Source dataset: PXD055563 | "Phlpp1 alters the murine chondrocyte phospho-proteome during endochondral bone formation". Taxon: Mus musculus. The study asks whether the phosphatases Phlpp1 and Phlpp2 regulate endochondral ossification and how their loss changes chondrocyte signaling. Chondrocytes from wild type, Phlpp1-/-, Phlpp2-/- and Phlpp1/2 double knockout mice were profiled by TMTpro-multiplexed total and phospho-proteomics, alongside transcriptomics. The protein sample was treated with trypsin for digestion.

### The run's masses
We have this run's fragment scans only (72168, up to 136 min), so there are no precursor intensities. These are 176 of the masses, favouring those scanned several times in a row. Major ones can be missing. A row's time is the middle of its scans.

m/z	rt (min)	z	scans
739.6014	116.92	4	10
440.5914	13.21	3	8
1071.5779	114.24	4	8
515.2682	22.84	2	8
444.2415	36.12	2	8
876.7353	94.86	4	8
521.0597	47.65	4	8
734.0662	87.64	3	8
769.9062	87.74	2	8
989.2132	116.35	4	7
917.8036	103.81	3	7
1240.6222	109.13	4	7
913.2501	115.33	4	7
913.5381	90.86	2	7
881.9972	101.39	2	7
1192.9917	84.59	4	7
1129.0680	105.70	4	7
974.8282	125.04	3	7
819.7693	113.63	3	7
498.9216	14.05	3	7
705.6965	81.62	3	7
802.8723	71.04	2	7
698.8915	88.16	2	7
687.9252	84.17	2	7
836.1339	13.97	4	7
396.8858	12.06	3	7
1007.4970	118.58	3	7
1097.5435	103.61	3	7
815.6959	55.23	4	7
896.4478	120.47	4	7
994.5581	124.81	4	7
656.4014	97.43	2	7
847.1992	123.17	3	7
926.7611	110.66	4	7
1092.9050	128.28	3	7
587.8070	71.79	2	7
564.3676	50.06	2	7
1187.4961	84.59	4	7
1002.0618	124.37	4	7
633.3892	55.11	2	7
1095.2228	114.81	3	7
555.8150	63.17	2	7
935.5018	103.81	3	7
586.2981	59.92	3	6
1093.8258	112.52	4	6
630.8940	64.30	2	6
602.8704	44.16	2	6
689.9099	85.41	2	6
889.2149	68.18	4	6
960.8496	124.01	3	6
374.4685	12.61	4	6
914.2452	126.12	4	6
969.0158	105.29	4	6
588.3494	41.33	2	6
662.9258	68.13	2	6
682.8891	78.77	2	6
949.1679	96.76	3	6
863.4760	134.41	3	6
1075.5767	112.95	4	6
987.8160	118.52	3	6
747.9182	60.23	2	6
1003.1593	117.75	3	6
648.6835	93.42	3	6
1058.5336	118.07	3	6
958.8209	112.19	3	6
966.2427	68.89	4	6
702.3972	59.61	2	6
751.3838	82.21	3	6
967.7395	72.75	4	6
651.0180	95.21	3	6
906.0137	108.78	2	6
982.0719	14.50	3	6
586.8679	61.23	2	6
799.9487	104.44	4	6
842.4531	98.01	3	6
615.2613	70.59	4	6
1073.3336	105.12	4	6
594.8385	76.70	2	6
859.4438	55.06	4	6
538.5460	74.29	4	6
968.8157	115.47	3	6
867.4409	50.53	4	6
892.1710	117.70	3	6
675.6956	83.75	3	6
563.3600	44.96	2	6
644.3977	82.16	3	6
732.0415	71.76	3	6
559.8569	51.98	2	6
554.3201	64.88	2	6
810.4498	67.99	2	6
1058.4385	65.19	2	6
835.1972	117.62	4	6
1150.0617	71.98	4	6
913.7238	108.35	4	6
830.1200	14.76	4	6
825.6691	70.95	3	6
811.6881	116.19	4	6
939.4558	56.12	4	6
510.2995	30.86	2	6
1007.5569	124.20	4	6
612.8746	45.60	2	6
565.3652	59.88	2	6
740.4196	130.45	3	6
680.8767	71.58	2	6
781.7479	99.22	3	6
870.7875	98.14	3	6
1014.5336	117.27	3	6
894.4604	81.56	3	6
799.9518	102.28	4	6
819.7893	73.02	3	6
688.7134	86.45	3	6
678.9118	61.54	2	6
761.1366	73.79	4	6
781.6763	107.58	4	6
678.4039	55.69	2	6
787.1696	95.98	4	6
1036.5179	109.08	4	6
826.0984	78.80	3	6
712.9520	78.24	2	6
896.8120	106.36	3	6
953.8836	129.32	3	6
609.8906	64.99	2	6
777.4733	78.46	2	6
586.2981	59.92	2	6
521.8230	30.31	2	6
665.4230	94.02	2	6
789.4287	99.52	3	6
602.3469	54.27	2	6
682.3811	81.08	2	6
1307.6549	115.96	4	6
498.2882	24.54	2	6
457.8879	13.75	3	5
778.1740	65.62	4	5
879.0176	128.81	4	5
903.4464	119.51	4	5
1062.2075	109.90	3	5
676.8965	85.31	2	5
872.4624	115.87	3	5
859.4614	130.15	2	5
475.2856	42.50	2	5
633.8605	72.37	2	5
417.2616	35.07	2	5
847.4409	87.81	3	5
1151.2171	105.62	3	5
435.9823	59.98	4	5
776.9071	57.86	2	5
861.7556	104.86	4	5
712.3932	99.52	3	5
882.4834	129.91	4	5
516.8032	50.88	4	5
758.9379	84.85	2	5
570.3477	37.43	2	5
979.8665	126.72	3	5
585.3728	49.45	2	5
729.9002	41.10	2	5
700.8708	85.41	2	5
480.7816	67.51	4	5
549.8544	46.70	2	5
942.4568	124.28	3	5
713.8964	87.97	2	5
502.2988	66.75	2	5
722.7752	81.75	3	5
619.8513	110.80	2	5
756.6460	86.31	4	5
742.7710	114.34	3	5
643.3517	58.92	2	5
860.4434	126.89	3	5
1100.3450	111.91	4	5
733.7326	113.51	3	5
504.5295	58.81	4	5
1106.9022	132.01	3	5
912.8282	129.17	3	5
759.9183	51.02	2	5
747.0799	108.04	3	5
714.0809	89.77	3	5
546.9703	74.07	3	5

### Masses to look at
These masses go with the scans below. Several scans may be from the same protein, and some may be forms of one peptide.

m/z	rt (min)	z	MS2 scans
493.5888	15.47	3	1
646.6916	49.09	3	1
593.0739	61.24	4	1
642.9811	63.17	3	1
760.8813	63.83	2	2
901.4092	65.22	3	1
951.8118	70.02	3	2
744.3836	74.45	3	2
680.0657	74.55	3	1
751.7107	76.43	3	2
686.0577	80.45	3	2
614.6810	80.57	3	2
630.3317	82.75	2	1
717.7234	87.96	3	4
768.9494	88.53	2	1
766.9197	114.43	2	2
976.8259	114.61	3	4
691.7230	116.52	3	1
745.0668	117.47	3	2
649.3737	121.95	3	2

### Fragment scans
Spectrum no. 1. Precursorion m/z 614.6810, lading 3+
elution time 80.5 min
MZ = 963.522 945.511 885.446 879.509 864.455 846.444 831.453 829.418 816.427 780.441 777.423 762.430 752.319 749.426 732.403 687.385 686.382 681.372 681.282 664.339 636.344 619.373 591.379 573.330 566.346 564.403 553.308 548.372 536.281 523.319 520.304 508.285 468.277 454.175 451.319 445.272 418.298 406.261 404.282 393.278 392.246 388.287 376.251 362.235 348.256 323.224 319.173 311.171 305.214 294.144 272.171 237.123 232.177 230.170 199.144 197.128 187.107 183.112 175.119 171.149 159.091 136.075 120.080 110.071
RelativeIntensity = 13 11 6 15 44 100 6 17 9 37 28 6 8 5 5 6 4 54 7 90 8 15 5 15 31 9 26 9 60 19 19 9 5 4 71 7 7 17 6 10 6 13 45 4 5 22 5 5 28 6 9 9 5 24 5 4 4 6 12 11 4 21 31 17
Candidates:
#1 [TMTpro]-AC[Carbamidomethyl]QLSVVVDDK[TMTpro], probability 0.99
Protein: DNA (cytosine-5)-methyltransferase 1 (Dnmt1, P13864)
Marked peaks: 171.15 internal VV-CO; 187.11 internal SV; 199.14 internal VV; 305.21 intact tag; 348.26 a1; 376.25 b1; 451.32 y1; 508.29 a2; 536.28 b2; 566.35 y2; 636.34 a3; 664.34 b3; 681.37 y3; 749.43 a4; 762.43 y4-H2O; 777.42 b4; 780.44 y4; 846.44 b5-H2O; 864.46 b5; 879.51 y5; 945.51 b6-H2O; 963.52 b6

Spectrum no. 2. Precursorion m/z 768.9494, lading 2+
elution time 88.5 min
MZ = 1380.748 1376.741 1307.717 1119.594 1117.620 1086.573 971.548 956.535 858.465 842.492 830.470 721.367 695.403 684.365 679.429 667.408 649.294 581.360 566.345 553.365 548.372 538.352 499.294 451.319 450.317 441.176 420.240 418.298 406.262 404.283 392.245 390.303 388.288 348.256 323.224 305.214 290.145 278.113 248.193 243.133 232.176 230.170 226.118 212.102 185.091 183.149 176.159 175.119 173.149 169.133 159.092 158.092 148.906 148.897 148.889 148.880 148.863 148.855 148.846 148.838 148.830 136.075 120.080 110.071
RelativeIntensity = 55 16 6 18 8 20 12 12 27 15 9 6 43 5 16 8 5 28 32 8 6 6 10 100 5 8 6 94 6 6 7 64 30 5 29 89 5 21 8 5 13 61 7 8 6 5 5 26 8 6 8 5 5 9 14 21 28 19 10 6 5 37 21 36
Candidates:
#1 [TMTpro]-IYNYLDK[TMTpro], probability 0.99
Protein: ATP-dependent clpX-like chaperone, mitochondrial (Clpx, Q9JHS4)
Marked peaks: 136.08 imm Y; 278.11 internal YN; 305.21 intact tag; 390.30 a1; 418.30 b1; 441.18 internal YNY; 451.32 y1; 553.37 a2; 566.35 y2; 581.36 b2; 667.41 a3; 679.43 y3; 695.40 b3; 830.47 a4; 842.49 y4; 858.47 b4; 956.54 y5; 971.55 b5; 1086.57 b6; 1119.59 y6

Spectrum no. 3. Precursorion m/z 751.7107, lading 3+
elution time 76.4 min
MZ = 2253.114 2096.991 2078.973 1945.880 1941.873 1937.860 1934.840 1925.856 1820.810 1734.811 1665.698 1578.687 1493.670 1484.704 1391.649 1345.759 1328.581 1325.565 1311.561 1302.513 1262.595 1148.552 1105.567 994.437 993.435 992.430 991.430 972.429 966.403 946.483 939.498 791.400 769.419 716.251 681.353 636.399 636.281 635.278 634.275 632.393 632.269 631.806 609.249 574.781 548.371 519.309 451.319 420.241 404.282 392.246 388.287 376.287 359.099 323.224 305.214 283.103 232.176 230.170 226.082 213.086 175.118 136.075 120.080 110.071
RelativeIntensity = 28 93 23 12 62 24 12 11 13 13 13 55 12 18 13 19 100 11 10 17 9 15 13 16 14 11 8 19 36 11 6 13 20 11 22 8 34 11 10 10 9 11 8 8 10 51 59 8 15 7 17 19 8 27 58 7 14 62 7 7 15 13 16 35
Candidates:
#1 [TMTpro]-VDIQTEDLEDGTC[Carbamidomethyl]K[TMTpro] and a sodium ion in place of a proton (+21.982 Da), position not fixed by the fragments, probability 0.90
Protein: Filamin-B (Flnb, Q80X90)
Marked peaks: 305.21 intact tag; 376.29 a1; 404.28 b1; 451.32 y1; 519.31 b2; 574.78 y7(2+); 632.39 b3; 769.42 y4; 1105.57 b7; 1148.55 y7; 1484.70 b10; 1493.67 y10; 1734.81 y12; 2253.11 prec

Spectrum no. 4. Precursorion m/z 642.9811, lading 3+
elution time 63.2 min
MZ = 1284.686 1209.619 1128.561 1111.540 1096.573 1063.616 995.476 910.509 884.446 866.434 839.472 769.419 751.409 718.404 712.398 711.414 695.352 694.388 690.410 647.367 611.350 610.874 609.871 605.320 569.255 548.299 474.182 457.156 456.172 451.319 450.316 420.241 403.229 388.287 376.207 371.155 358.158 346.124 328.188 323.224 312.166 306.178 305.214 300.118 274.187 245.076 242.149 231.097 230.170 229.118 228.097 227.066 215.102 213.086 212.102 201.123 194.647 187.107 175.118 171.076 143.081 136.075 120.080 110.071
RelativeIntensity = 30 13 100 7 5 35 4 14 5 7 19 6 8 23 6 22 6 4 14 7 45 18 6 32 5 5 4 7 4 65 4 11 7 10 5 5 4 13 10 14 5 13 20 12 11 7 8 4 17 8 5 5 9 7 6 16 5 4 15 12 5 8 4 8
Candidates:
#1 VDIQTEDLEDGTC[Carbamidomethyl]K[TMTpro], probability 0.99
Protein: Filamin-B (Flnb, Q80X90)
Marked peaks: 187.11 a2; 215.10 b2; 305.21 intact tag; 306.18 y2(2+); 328.19 b3; 346.12 internal TED; 358.16 internal EDL; 376.21 y4-H2O(2+); 451.32 y1; 474.18 internal QTED; 611.35 y2; 694.39 y3-H2O; 712.40 y3; 751.41 y4-H2O; 769.42 y4; 866.43 y5-H2O; 884.45 y5; 995.48 y6-H2O

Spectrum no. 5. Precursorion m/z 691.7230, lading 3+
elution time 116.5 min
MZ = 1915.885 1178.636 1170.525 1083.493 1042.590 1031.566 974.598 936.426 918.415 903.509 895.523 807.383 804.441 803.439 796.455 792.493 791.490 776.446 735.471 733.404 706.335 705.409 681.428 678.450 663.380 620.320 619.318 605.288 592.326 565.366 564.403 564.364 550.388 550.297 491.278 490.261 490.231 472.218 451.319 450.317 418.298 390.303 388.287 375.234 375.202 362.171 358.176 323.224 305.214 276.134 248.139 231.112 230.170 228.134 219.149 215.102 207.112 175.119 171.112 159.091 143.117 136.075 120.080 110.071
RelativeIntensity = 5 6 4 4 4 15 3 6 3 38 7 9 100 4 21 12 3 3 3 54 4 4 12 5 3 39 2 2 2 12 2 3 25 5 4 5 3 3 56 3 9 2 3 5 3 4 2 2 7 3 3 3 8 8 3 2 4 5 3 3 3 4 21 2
Candidates:
#1 [TMTpro]-GEEIAVQFVDMVK[TMTpro], probability 0.99
Protein: D-3-phosphoglycerate dehydrogenase (Phgdh, Q61753)
Marked peaks: 120.08 imm F; 143.12 internal AV-CO; 171.11 internal AV; 215.10 internal VD; 228.13 internal VQ; 248.14 internal QF-CO; 276.13 internal QF; 305.21 intact tag; 362.17 internal FVD; 375.20 internal VQF; 451.32 y1; 490.23 internal QFVD; 491.28 b2; 550.39 y2; 592.33 a3; 620.32 b3; 681.43 y3; 705.41 a4; 733.40 b4; 776.45 a5; 796.46 y4; 804.44 b5; 895.52 y5; 903.51 b6; 1031.57 b7; 1042.59 y6; 1178.64 b8

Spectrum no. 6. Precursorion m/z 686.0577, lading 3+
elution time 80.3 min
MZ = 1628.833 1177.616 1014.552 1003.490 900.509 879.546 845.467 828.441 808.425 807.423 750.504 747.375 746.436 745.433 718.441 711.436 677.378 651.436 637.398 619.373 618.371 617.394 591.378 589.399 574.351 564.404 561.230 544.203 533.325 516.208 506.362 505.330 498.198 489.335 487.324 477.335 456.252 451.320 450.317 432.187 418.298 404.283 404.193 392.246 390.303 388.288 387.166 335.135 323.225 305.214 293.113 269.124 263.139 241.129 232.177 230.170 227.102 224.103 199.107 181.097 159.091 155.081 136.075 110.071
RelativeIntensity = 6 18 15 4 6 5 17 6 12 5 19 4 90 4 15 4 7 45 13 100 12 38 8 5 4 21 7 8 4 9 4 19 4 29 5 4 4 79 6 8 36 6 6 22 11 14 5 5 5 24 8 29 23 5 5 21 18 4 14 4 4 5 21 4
Candidates:
#1 [TMTpro]-IAQEPGNYEVSIK[TMTpro], probability 0.99
Protein: Filamin-B (Flnb, Q80X90)
Marked peaks: 136.08 imm Y; 155.08 internal PG; 199.11 internal EP-CO; 227.10 internal EP; 269.12 internal PGN; 293.11 internal YE; 305.21 intact tag; 335.14 internal GNY; 390.30 a1; 418.30 b1; 432.19 internal PGNY; 451.32 y1; 489.34 b2; 561.23 internal PGNYE; 564.40 y2; 589.40 a3; 617.39 b3; 651.44 y3; 718.44 a4; 746.44 b4; 750.50 y4; 879.55 y5; 900.51 b6; 1014.55 b7; 1177.62 b8

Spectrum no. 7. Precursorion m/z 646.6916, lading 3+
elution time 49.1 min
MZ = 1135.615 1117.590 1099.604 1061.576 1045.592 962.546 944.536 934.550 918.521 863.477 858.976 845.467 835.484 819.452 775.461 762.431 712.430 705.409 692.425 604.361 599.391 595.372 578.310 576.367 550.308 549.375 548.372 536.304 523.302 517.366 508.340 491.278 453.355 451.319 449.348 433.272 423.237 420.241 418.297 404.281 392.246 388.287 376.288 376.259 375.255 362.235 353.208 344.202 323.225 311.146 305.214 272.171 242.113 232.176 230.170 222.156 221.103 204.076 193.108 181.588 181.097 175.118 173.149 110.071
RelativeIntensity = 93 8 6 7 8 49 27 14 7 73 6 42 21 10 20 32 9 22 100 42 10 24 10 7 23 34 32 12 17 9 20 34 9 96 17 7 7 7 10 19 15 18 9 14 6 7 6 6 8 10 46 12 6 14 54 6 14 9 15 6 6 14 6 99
Candidates:
#1 [TMTpro]-GEITGTVHM[Oxidation]PSGK[TMTpro], probability 0.99
Protein: Filamin-B (Flnb, Q80X90)
Marked peaks: 110.07 imm H; 242.11 internal PSG; 305.21 intact tag; 362.24 b1; 451.32 y1; 491.28 b2; 508.34 y2; 550.31 b8(2+); 576.37 a3; 595.37 y3; 604.36 b3; 692.43 y4; 705.41 b4; 762.43 b5; 775.46 y5-CH4SO; 835.48 a6; 845.47 b6-H2O; 863.48 b6; 934.55 a7; 944.54 b7-H2O; 962.55 b7; 1099.60 b8

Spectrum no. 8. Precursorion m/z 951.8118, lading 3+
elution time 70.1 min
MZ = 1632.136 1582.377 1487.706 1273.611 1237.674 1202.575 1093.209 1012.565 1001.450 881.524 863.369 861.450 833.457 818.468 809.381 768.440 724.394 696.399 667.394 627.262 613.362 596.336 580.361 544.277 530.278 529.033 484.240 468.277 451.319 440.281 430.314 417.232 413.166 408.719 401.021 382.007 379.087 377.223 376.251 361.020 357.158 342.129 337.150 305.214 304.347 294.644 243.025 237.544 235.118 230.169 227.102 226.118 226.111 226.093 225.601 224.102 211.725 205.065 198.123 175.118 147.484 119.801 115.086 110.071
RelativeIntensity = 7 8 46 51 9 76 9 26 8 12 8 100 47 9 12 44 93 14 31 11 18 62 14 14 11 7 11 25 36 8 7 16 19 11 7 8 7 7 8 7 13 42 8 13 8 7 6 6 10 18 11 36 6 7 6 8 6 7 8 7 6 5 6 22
Candidates:
#1 [TMTpro]-YQQHPEDAVDEPQMLTSEK[TMTpro], probability 0.99
Protein: DNA (cytosine-5)-methyltransferase 1 (Dnmt1, P13864)
Marked peaks: 110.07 imm H; 198.12 internal PQ-CO; 226.12 internal PQ; 227.10 internal PE; 235.12 internal HP; 305.21 intact tag; 342.13 internal PED; 357.16 internal PQM; 413.17 internal PEDA; 440.28 a1; 451.32 y1; 468.28 b1; 544.28 b6(2+); 580.36 y2; 596.34 b2; 627.26 internal PEDAVD; 667.39 y3; 696.40 a3; 724.39 b3; 768.44 y4; 833.46 a4; 861.45 b4; 881.52 y5; 1012.57 y6; 1202.58 b7; 1237.67 y8; 1273.61 b8; 1487.71 b10

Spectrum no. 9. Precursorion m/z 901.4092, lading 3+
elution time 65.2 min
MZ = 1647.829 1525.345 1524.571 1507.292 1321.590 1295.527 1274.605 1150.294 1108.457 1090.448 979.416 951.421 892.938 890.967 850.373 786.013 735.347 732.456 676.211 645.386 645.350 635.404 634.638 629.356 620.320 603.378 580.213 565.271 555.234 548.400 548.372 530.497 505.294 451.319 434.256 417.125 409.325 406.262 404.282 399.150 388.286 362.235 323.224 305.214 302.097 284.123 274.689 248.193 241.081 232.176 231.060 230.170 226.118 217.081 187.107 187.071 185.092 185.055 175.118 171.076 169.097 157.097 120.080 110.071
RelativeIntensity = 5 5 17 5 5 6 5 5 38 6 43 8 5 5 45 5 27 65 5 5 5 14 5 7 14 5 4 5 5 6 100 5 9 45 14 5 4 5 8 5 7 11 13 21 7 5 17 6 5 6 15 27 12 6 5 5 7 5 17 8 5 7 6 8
Candidates:
#1 [TMTpro]-EADDDEEADDDVSEMPSPK[TMTpro], probability 0.99
Protein: DNA (cytosine-5)-methyltransferase 1 (Dnmt1, P13864)
Marked peaks: 157.10 internal PS-CO; 169.10 internal VS-H2O; 185.09 internal PS; 187.07 internal AD; 187.11 internal VS; 217.08 internal SE; 231.06 internal DD; 274.69 y2(2+); 302.10 internal ADD; 305.21 intact tag; 406.26 a1; 417.13 internal ADDD; 434.26 b1; 451.32 y1; 505.29 b2; 548.37 y2; 620.32 b3; 635.40 y3; 732.46 y4; 735.35 b4; 850.37 b5; 951.42 a6; 979.42 b6; 1090.45 b7-H2O; 1108.46 b7; 1524.57 b11

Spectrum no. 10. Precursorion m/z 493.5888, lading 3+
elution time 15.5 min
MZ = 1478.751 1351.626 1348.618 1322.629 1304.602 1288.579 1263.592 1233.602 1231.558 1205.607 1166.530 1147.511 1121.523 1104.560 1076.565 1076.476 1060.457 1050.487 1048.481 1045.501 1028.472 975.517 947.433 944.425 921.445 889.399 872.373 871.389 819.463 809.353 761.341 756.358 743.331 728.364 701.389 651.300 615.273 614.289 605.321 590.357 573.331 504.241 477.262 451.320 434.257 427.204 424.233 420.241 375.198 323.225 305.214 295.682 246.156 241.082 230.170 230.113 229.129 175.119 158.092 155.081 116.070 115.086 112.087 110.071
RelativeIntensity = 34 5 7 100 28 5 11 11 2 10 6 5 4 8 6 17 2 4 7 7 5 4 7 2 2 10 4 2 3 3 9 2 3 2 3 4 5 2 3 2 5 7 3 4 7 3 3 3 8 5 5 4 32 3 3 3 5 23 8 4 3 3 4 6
Candidates:
#1 [TMTpro]-ERQEQEEAR, probability 0.99
Protein: Src substrate cortactin (Cttn, Q60598)
Marked peaks: 112.09 imm R-NH3; 158.09 y1-NH3; 175.12 y1; 229.13 y2-NH3; 246.16 y2; 295.68 b2(2+); 305.21 intact tag; 375.20 y3; 424.23 b4(2+); 434.26 b1; 504.24 y4; 573.33 b2-NH3; 590.36 b2; 614.29 y5-H2O; 615.27 y5-NH3; 701.39 b3-NH3; 743.33 y6-H2O; 761.34 y6; 871.39 y7-H2O; 872.37 y7-NH3; 889.40 y7; 975.52 b5; 1028.47 y8-NH3; 1045.50 y8; 1076.57 a6; 1104.56 b6; 1205.61 a7; 1233.60 b7; 1478.75 prec

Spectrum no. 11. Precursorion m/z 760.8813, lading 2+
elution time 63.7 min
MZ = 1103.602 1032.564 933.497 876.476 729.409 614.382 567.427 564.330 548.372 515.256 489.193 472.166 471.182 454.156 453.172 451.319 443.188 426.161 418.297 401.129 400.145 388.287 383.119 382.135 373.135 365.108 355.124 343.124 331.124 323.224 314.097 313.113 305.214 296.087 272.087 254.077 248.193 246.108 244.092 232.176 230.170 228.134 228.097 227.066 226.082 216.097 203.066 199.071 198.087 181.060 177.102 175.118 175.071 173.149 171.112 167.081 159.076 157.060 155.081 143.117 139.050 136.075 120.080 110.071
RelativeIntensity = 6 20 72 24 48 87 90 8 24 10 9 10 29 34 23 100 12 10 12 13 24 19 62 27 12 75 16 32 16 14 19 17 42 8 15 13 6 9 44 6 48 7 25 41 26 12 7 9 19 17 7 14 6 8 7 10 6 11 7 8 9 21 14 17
Candidates:
#1 QDSSAVGFDYK[TMTpro], probability 0.99
Protein: Src substrate cortactin (Cttn, Q60598)
Marked peaks: 120.08 imm F; 136.08 imm Y; 143.12 internal AV-CO; 157.06 internal SS-H2O; 159.08 internal SA; 171.11 internal AV; 175.07 internal SS; 203.07 internal DS; 216.10 a2; 226.08 b2-H2O; 227.07 b2-NH3; 228.10 internal SSA-H2O; 228.13 internal AVG; 244.09 b2; 246.11 internal SSA; 305.21 intact tag; 313.11 b3-H2O; 314.10 b3-NH3; 331.12 b3; 400.15 b4-H2O; 401.13 b4-NH3; 451.32 y1; 471.18 b5-H2O; 472.17 b5-NH3; 489.19 b5; 614.38 y2; 729.41 y3; 876.48 y4; 933.50 y5; 1032.56 y6; 1103.60 y7

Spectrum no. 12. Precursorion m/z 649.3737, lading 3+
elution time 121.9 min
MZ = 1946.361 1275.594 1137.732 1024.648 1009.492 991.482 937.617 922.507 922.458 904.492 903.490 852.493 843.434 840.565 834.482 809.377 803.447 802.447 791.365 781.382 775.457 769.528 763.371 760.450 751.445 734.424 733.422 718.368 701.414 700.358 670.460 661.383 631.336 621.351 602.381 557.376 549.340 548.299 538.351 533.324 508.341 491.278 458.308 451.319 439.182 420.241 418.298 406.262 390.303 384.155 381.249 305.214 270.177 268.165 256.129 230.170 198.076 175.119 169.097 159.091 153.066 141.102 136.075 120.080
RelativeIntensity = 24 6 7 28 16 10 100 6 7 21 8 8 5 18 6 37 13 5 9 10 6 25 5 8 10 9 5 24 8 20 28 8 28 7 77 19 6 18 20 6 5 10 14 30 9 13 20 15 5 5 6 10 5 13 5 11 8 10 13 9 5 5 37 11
Candidates:
#1 [TMTpro]-N[Deamidated]AGTC[Carbamidomethyl]LSPAVIVGLLR, probability 0.99
Protein: D-3-phosphoglycerate dehydrogenase (Phgdh, Q61753)
Marked peaks: 141.10 internal PA-CO; 169.10 internal PA; 175.12 y1; 256.13 internal SPA; 268.17 internal PAV; 305.21 intact tag; 381.25 internal PAVI; 420.24 b1; 458.31 y4; 491.28 b2; 548.30 b3; 557.38 y5; 631.34 b4-H2O; 670.46 y6; 769.53 y7; 781.38 a5; 791.37 b5-H2O; 809.38 b5; 840.57 y8; 922.46 b6; 937.62 y9; 991.48 b7-H2O; 1009.49 b7; 1024.65 y10; 1137.73 y11

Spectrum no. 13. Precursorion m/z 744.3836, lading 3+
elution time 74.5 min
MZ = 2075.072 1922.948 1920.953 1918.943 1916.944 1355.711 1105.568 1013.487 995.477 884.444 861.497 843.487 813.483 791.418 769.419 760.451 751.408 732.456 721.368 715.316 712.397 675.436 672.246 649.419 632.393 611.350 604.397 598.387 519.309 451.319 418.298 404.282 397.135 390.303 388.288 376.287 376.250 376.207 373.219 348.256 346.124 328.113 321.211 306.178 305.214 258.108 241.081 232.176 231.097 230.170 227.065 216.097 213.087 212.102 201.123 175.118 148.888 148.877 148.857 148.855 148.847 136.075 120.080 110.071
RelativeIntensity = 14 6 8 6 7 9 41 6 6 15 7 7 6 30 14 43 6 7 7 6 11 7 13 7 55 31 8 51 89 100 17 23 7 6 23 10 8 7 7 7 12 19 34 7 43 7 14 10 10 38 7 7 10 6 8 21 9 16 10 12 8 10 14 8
Compared with scan 4, this peptide measures about 304.21 Da heavier. Recurring here: that scan's y1, y2, y2(2+), y3, y4 and y5. Moved by the same mass: scan 4's b2 to 519.31, b3 to 632.39.
Candidates:
#1 [TMTpro]-VDIQTEDLEDGTC[Carbamidomethyl]K[TMTpro], probability 0.99
Protein: Filamin-B (Flnb, Q80X90)
Marked peaks: 213.09 internal TE-H2O; 231.10 internal TE; 305.21 intact tag; 306.18 y2(2+); 328.11 internal TED-H2O; 346.12 internal TED; 376.21 y4-H2O(2+); 376.29 a1; 404.28 b1; 451.32 y1; 519.31 b2; 604.40 a3; 611.35 y2; 632.39 b3; 712.40 y3; 732.46 a4; 751.41 y4-H2O; 760.45 b4; 769.42 y4; 843.49 b5-H2O; 861.50 b5; 884.44 y5; 995.48 y6-H2O; 1013.49 y6; 1105.57 b7

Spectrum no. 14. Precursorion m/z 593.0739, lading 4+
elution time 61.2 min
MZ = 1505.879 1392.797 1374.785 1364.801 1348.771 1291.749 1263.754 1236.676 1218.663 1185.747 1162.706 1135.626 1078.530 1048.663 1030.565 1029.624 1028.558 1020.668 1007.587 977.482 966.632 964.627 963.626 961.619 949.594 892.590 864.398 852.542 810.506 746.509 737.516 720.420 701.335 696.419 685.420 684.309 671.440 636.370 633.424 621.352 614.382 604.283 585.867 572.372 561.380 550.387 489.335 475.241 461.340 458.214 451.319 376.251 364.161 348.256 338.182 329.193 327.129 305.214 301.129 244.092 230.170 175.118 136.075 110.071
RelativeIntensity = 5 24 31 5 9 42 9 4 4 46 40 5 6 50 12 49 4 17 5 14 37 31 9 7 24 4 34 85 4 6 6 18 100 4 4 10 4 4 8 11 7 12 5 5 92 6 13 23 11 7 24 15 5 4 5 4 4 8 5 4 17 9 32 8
Candidates:
#1 [TMTpro]-K[TMTpro]DPVNETLYPEHYR, probability 0.99
Protein: DNA (cytosine-5)-methyltransferase 1 (Dnmt1, P13864)
Marked peaks: 110.07 imm H; 136.08 imm Y; 175.12 y1; 244.09 internal NE; 301.13 internal HY; 305.21 intact tag; 338.18 y2; 364.16 internal PEH; 458.21 y3-NH3; 475.24 y3; 604.28 y4; 684.31 y5-NH3; 701.34 y5; 737.52 b1; 852.54 b2; 864.40 y6; 949.59 b3; 977.48 y7; 1020.67 a4; 1048.66 b4; 1078.53 y8; 1162.71 b5; 1263.75 a6; 1291.75 b6; 1364.80 a7; 1374.79 b7-H2O; 1392.80 b7; 1505.88 b8

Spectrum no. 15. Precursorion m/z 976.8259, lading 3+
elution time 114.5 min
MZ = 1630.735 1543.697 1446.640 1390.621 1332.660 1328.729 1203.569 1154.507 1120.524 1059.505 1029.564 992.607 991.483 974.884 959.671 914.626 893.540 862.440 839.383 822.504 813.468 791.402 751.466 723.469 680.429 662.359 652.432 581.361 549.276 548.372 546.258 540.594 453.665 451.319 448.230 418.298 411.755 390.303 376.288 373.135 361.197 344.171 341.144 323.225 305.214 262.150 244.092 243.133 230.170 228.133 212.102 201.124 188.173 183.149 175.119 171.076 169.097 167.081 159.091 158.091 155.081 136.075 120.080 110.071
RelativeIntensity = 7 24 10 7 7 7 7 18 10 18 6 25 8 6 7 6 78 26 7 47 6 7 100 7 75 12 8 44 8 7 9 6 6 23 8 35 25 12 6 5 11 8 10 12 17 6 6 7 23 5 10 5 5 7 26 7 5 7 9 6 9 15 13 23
Candidates: unassigned

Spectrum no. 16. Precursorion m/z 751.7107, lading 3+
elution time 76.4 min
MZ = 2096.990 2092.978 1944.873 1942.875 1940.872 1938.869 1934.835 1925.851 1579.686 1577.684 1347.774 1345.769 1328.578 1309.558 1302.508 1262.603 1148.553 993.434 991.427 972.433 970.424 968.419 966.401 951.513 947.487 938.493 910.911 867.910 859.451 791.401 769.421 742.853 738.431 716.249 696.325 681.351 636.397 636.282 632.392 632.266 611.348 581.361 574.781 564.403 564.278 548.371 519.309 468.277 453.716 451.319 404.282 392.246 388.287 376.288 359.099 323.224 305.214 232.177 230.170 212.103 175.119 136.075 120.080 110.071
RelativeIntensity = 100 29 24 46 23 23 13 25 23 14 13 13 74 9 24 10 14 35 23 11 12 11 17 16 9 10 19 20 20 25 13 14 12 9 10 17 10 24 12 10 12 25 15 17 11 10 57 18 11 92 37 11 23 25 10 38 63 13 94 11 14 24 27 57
Same precursor as scan 3 and at about the same time. A modification may sit on another residue here, which would move the fragments between the two sites. Recurring here: that scan's b1, b2, b3, y1, y4, y7 and y7(2+).
Candidates:
#1 [TMTpro]-VDIQTEDLEDGTC[Carbamidomethyl]K[TMTpro] with a sodium ion in place of a proton (+21.982 Da); the site is not settled, probability 0.90
Protein: Filamin-B (Flnb, Q80X90)
Marked peaks: 305.21 intact tag; 376.29 a1; 404.28 b1; 451.32 y1; 453.72 y5(2+); 519.31 b2; 574.78 y7(2+); 611.35 y2; 632.39 b3; 769.42 y4; 867.91 y12(2+); 1148.55 y7

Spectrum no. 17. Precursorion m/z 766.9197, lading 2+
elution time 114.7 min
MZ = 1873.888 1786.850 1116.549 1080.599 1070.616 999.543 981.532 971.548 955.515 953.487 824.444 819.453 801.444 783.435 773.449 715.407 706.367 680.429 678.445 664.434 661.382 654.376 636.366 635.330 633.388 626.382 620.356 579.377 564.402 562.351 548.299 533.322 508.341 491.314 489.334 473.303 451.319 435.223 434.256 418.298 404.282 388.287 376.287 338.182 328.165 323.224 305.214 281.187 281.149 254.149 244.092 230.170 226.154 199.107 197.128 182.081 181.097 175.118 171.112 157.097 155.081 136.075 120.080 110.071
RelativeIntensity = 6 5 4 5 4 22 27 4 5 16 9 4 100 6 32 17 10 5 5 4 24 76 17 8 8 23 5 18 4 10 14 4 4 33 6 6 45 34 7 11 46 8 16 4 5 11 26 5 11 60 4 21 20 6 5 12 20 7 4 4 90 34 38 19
Candidates:
#1 [TMTpro]-VSYFPTVPGVY, probability 0.99
Protein: Filamin-B (Flnb, Q80X90)
Marked peaks: 120.08 imm F; 136.08 imm Y; 155.08 internal PG; 157.10 internal GV; 171.11 internal PT-CO; 181.10 internal PT-H2O; 182.08 y1; 197.13 internal VP; 199.11 internal PT; 254.15 internal VPG; 281.15 y2; 305.21 intact tag; 376.29 a1; 404.28 b1; 435.22 y4; 473.30 b2-H2O; 491.31 b2; 626.38 a3; 636.37 b3-H2O; 654.38 b3; 773.45 a4; 783.44 b4-H2O; 801.44 b4; 971.55 a6; 981.53 b6-H2O; 999.54 b6; 1080.60 b7-H2O

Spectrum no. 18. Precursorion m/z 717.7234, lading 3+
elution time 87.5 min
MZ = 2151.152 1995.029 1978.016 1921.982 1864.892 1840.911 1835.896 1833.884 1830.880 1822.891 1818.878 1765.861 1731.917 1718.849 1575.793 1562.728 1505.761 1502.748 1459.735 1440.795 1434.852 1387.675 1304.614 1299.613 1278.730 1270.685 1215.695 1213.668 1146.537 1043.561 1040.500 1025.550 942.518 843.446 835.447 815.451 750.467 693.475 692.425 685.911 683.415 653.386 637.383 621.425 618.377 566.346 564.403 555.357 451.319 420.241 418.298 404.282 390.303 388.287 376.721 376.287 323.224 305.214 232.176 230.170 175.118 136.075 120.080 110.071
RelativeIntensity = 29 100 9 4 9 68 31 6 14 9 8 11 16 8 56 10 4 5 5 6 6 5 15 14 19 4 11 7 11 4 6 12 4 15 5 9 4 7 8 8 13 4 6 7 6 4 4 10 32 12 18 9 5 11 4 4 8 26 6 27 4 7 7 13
Candidates:
#1 [TMTpro]-DAGYGGISLAVEGPSK[TMTpro] with a sodium ion in place of a proton (+21.982 Da) (unlocalised), probability 0.40
Protein: Filamin-B (Flnb, Q80X90), if the peptide is right
Marked peaks: 136.08 imm Y; 305.21 intact tag; 420.24 b1; 451.32 y1; 618.38 y3-NH3; 692.43 y4; 843.45 y5; 942.52 y6; 1213.67 y9; 1440.80 y12; 1459.74 b12; 1731.92 y15; 2151.15 prec

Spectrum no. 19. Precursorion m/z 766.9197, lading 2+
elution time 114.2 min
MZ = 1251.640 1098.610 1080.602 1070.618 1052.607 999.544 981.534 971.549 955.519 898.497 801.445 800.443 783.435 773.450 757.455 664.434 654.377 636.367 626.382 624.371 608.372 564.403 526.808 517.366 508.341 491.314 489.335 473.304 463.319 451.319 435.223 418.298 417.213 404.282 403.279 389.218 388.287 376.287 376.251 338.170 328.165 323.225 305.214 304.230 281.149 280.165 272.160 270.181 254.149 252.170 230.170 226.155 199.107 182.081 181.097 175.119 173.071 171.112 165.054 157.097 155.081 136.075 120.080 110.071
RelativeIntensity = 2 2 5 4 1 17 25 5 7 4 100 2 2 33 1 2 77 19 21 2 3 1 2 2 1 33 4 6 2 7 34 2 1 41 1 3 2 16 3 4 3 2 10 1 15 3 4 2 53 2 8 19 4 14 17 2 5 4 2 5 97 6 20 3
The same precursor as scan 17. Shared peaks include scan 17's b1, b2, b3, b4, b6, y1, y2 and y4.
Candidates:
#1 [TMTpro]-VSYFPTVPGVY, probability 0.99
Protein: Filamin-B (Flnb, Q80X90)
Marked peaks: 120.08 imm F; 136.08 imm Y; 155.08 internal PG; 157.10 internal GV; 171.11 internal PT-CO; 181.10 internal PT-H2O; 182.08 y1; 199.11 internal PT; 254.15 internal VPG; 281.15 y2; 305.21 intact tag; 338.17 y3; 376.29 a1; 404.28 b1; 417.21 y4-H2O; 435.22 y4; 463.32 a2; 473.30 b2-H2O; 491.31 b2; 626.38 a3; 636.37 b3-H2O; 654.38 b3; 773.45 a4; 783.44 b4-H2O; 801.45 b4; 898.50 b5; 971.55 a6; 981.53 b6-H2O; 999.54 b6; 1070.62 a7; 1080.60 b7-H2O; 1098.61 b7

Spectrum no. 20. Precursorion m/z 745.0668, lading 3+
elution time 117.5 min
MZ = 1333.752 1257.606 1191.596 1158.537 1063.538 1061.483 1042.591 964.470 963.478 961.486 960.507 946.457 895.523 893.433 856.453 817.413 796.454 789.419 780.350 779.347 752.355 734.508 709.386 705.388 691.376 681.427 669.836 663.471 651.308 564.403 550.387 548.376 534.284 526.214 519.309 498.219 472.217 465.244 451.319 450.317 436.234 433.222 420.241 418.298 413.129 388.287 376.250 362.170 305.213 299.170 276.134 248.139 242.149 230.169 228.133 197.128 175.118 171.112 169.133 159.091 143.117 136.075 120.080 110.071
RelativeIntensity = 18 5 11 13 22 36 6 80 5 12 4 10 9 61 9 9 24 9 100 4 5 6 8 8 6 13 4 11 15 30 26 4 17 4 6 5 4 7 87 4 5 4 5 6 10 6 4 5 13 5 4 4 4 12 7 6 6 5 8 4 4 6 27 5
Relative to scan 5, the neutral mass is about 160.03 Da heavier. The peaks in common include that scan's y1, y2, y3, y4, y5 and y6. Shifted by that mass: scan 5's b2 to 651.31 (b3 here), b3 to 780.35 (b4 here), b4 to 893.43 (b5 here), b5 to 964.47 (b6 here), b6 to 1063.54 (b7 here).
Candidates:
#1 [TMTpro]-C[Carbamidomethyl]GEEIAVQFVDMVK[TMTpro], probability 0.99
Protein: D-3-phosphoglycerate dehydrogenase (Phgdh, Q61753)
Marked peaks: 120.08 imm F; 143.12 internal AV-CO; 171.11 internal AV; 228.13 internal VQ; 248.14 internal QF-CO; 276.13 internal QF; 299.17 internal AVQ; 305.21 intact tag; 362.17 internal FVD; 451.32 y1; 465.24 b1; 550.39 y2; 651.31 b3; 681.43 y3; 752.36 a4; 780.35 b4; 796.45 y4; 893.43 b5; 895.52 y5; 946.46 b6-H2O; 964.47 b6; 1042.59 y6; 1063.54 b7; 1191.60 b8

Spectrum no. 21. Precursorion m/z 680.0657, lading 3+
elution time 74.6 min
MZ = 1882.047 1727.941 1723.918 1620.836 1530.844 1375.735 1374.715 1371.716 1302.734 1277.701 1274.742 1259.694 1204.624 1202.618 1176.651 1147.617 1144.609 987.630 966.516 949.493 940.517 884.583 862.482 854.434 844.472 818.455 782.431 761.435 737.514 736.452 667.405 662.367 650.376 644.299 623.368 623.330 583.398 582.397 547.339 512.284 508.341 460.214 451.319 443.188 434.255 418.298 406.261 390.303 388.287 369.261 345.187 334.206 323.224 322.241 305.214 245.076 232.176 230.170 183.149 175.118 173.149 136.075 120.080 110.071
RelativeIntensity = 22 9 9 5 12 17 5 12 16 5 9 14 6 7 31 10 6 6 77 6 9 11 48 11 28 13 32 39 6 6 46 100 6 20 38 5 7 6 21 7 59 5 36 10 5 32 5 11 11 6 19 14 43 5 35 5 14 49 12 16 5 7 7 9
Candidates:
#1 [TMTpro]-K[TMTpro]FMGTELN[Deamidated]GK[TMTpro], probability 0.99
Protein: D-3-phosphoglycerate dehydrogenase (Phgdh, Q61753)
Marked peaks: 120.08 imm F; 305.21 intact tag; 369.26 b1(2+); 451.32 y1; 508.34 y2; 512.28 y7(2+); 623.37 y3; 736.45 y4; 737.51 b1; 884.58 b2; 987.63 a3; 1274.74 a6; 1302.73 b6; 1530.84 b8

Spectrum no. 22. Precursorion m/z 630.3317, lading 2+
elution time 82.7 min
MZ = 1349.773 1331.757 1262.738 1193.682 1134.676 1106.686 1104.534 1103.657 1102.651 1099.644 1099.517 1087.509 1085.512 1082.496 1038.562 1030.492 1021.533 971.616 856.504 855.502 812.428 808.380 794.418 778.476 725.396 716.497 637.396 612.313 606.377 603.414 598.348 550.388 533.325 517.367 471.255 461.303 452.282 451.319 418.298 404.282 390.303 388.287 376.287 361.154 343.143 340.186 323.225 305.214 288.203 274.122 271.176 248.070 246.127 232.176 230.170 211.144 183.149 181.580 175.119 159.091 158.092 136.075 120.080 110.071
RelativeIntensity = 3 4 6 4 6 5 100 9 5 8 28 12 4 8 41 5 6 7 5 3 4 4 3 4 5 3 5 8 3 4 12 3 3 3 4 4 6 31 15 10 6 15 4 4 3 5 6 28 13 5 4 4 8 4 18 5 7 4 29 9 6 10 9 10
Candidates:
#1 [TMTpro]-FC[Carbamidomethyl]LSC[Carbamidomethyl]IR, probability 0.90
Protein: DNA (cytosine-5)-methyltransferase 1 (Dnmt1, P13864)
Marked peaks: 120.08 imm F; 158.09 y1-NH3; 175.12 y1; 271.18 y2-NH3; 288.20 y2; 305.21 intact tag; 452.28 b1; 612.31 b2; 725.40 b3; 794.42 b4-H2O; 808.38 y6; 812.43 b4

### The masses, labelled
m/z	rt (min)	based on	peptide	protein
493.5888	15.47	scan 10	[TMTpro]-ERQEQEEAR	Cttn
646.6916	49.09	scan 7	[TMTpro]-GEITGTVHM[Oxidation]PSGK[TMTpro]	Flnb
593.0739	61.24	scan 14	[TMTpro]-K[TMTpro]DPVNETLYPEHYR	Dnmt1
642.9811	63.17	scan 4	VDIQTEDLEDGTC[Carbamidomethyl]K[TMTpro]	Flnb
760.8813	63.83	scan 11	QDSSAVGFDYK[TMTpro]	Cttn
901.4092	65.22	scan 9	[TMTpro]-EADDDEEADDDVSEMPSPK[TMTpro]	Dnmt1
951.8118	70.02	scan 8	[TMTpro]-YQQHPEDAVDEPQMLTSEK[TMTpro]	Dnmt1
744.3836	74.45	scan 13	[TMTpro]-VDIQTEDLEDGTC[Carbamidomethyl]K[TMTpro]	Flnb
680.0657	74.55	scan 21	[TMTpro]-K[TMTpro]FMGTELN[Deamidated]GK[TMTpro]	Phgdh
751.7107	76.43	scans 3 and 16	[TMTpro]-VDIQTEDLEDGTC[Carbamidomethyl]K[TMTpro] with a sodium ion in place of a proton (+21.982 Da); the site is not settled	Flnb
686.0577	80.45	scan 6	[TMTpro]-IAQEPGNYEVSIK[TMTpro]	Flnb
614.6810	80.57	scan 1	[TMTpro]-AC[Carbamidomethyl]QLSVVVDDK[TMTpro]	Dnmt1
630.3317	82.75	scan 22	[TMTpro]-FC[Carbamidomethyl]LSC[Carbamidomethyl]IR	Dnmt1
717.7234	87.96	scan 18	[TMTpro]-DAGYGGISLAVEGPSK[TMTpro] plus a sodium ion in place of a proton (+21.982 Da), site not determined (only a guess)	Flnb, if the peptide is right
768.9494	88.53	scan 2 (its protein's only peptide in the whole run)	[TMTpro]-IYNYLDK[TMTpro]	Clpx (rests on one peptide)
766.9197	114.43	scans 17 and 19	[TMTpro]-VSYFPTVPGVY	Flnb
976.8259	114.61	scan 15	unknown	-
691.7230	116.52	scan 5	[TMTpro]-GEEIAVQFVDMVK[TMTpro]	Phgdh
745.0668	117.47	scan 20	[TMTpro]-C[Carbamidomethyl]GEEIAVQFVDMVK[TMTpro]	Phgdh
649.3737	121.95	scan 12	[TMTpro]-N[Deamidated]AGTC[Carbamidomethyl]LSPAVIVGLLR	Phgdh

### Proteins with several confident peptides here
- Scans 1, 8, 9, 14 and 22: 5 peptides of DNA (cytosine-5)-methyltransferase 1 (Dnmt1, P13864). These scans cover residues 373-391, 701-719, 896-902, 965-978 and 1341-1351 of its 1620 residues.
- Scans 3, 4, 6, 7, 13, 16, 17 and 19: 4 peptides of Filamin-B (Flnb, Q80X90). These scans cover residues 1758-1770, 2045-2069 and 2253-2265 of its 2602 residues. Scan 18 may belong here too.
- Scans 5, 12, 20 and 21: 4 peptides of D-3-phosphoglycerate dehydrogenase (Phgdh, Q61753). These scans cover residues 137-146, 295-308 and 365-380 of its 533 residues.
- Scans 10 and 11: 2 peptides of Src substrate cortactin (Cttn, Q60598). These scans cover residues 280-290 and 380-388 of its 546 residues.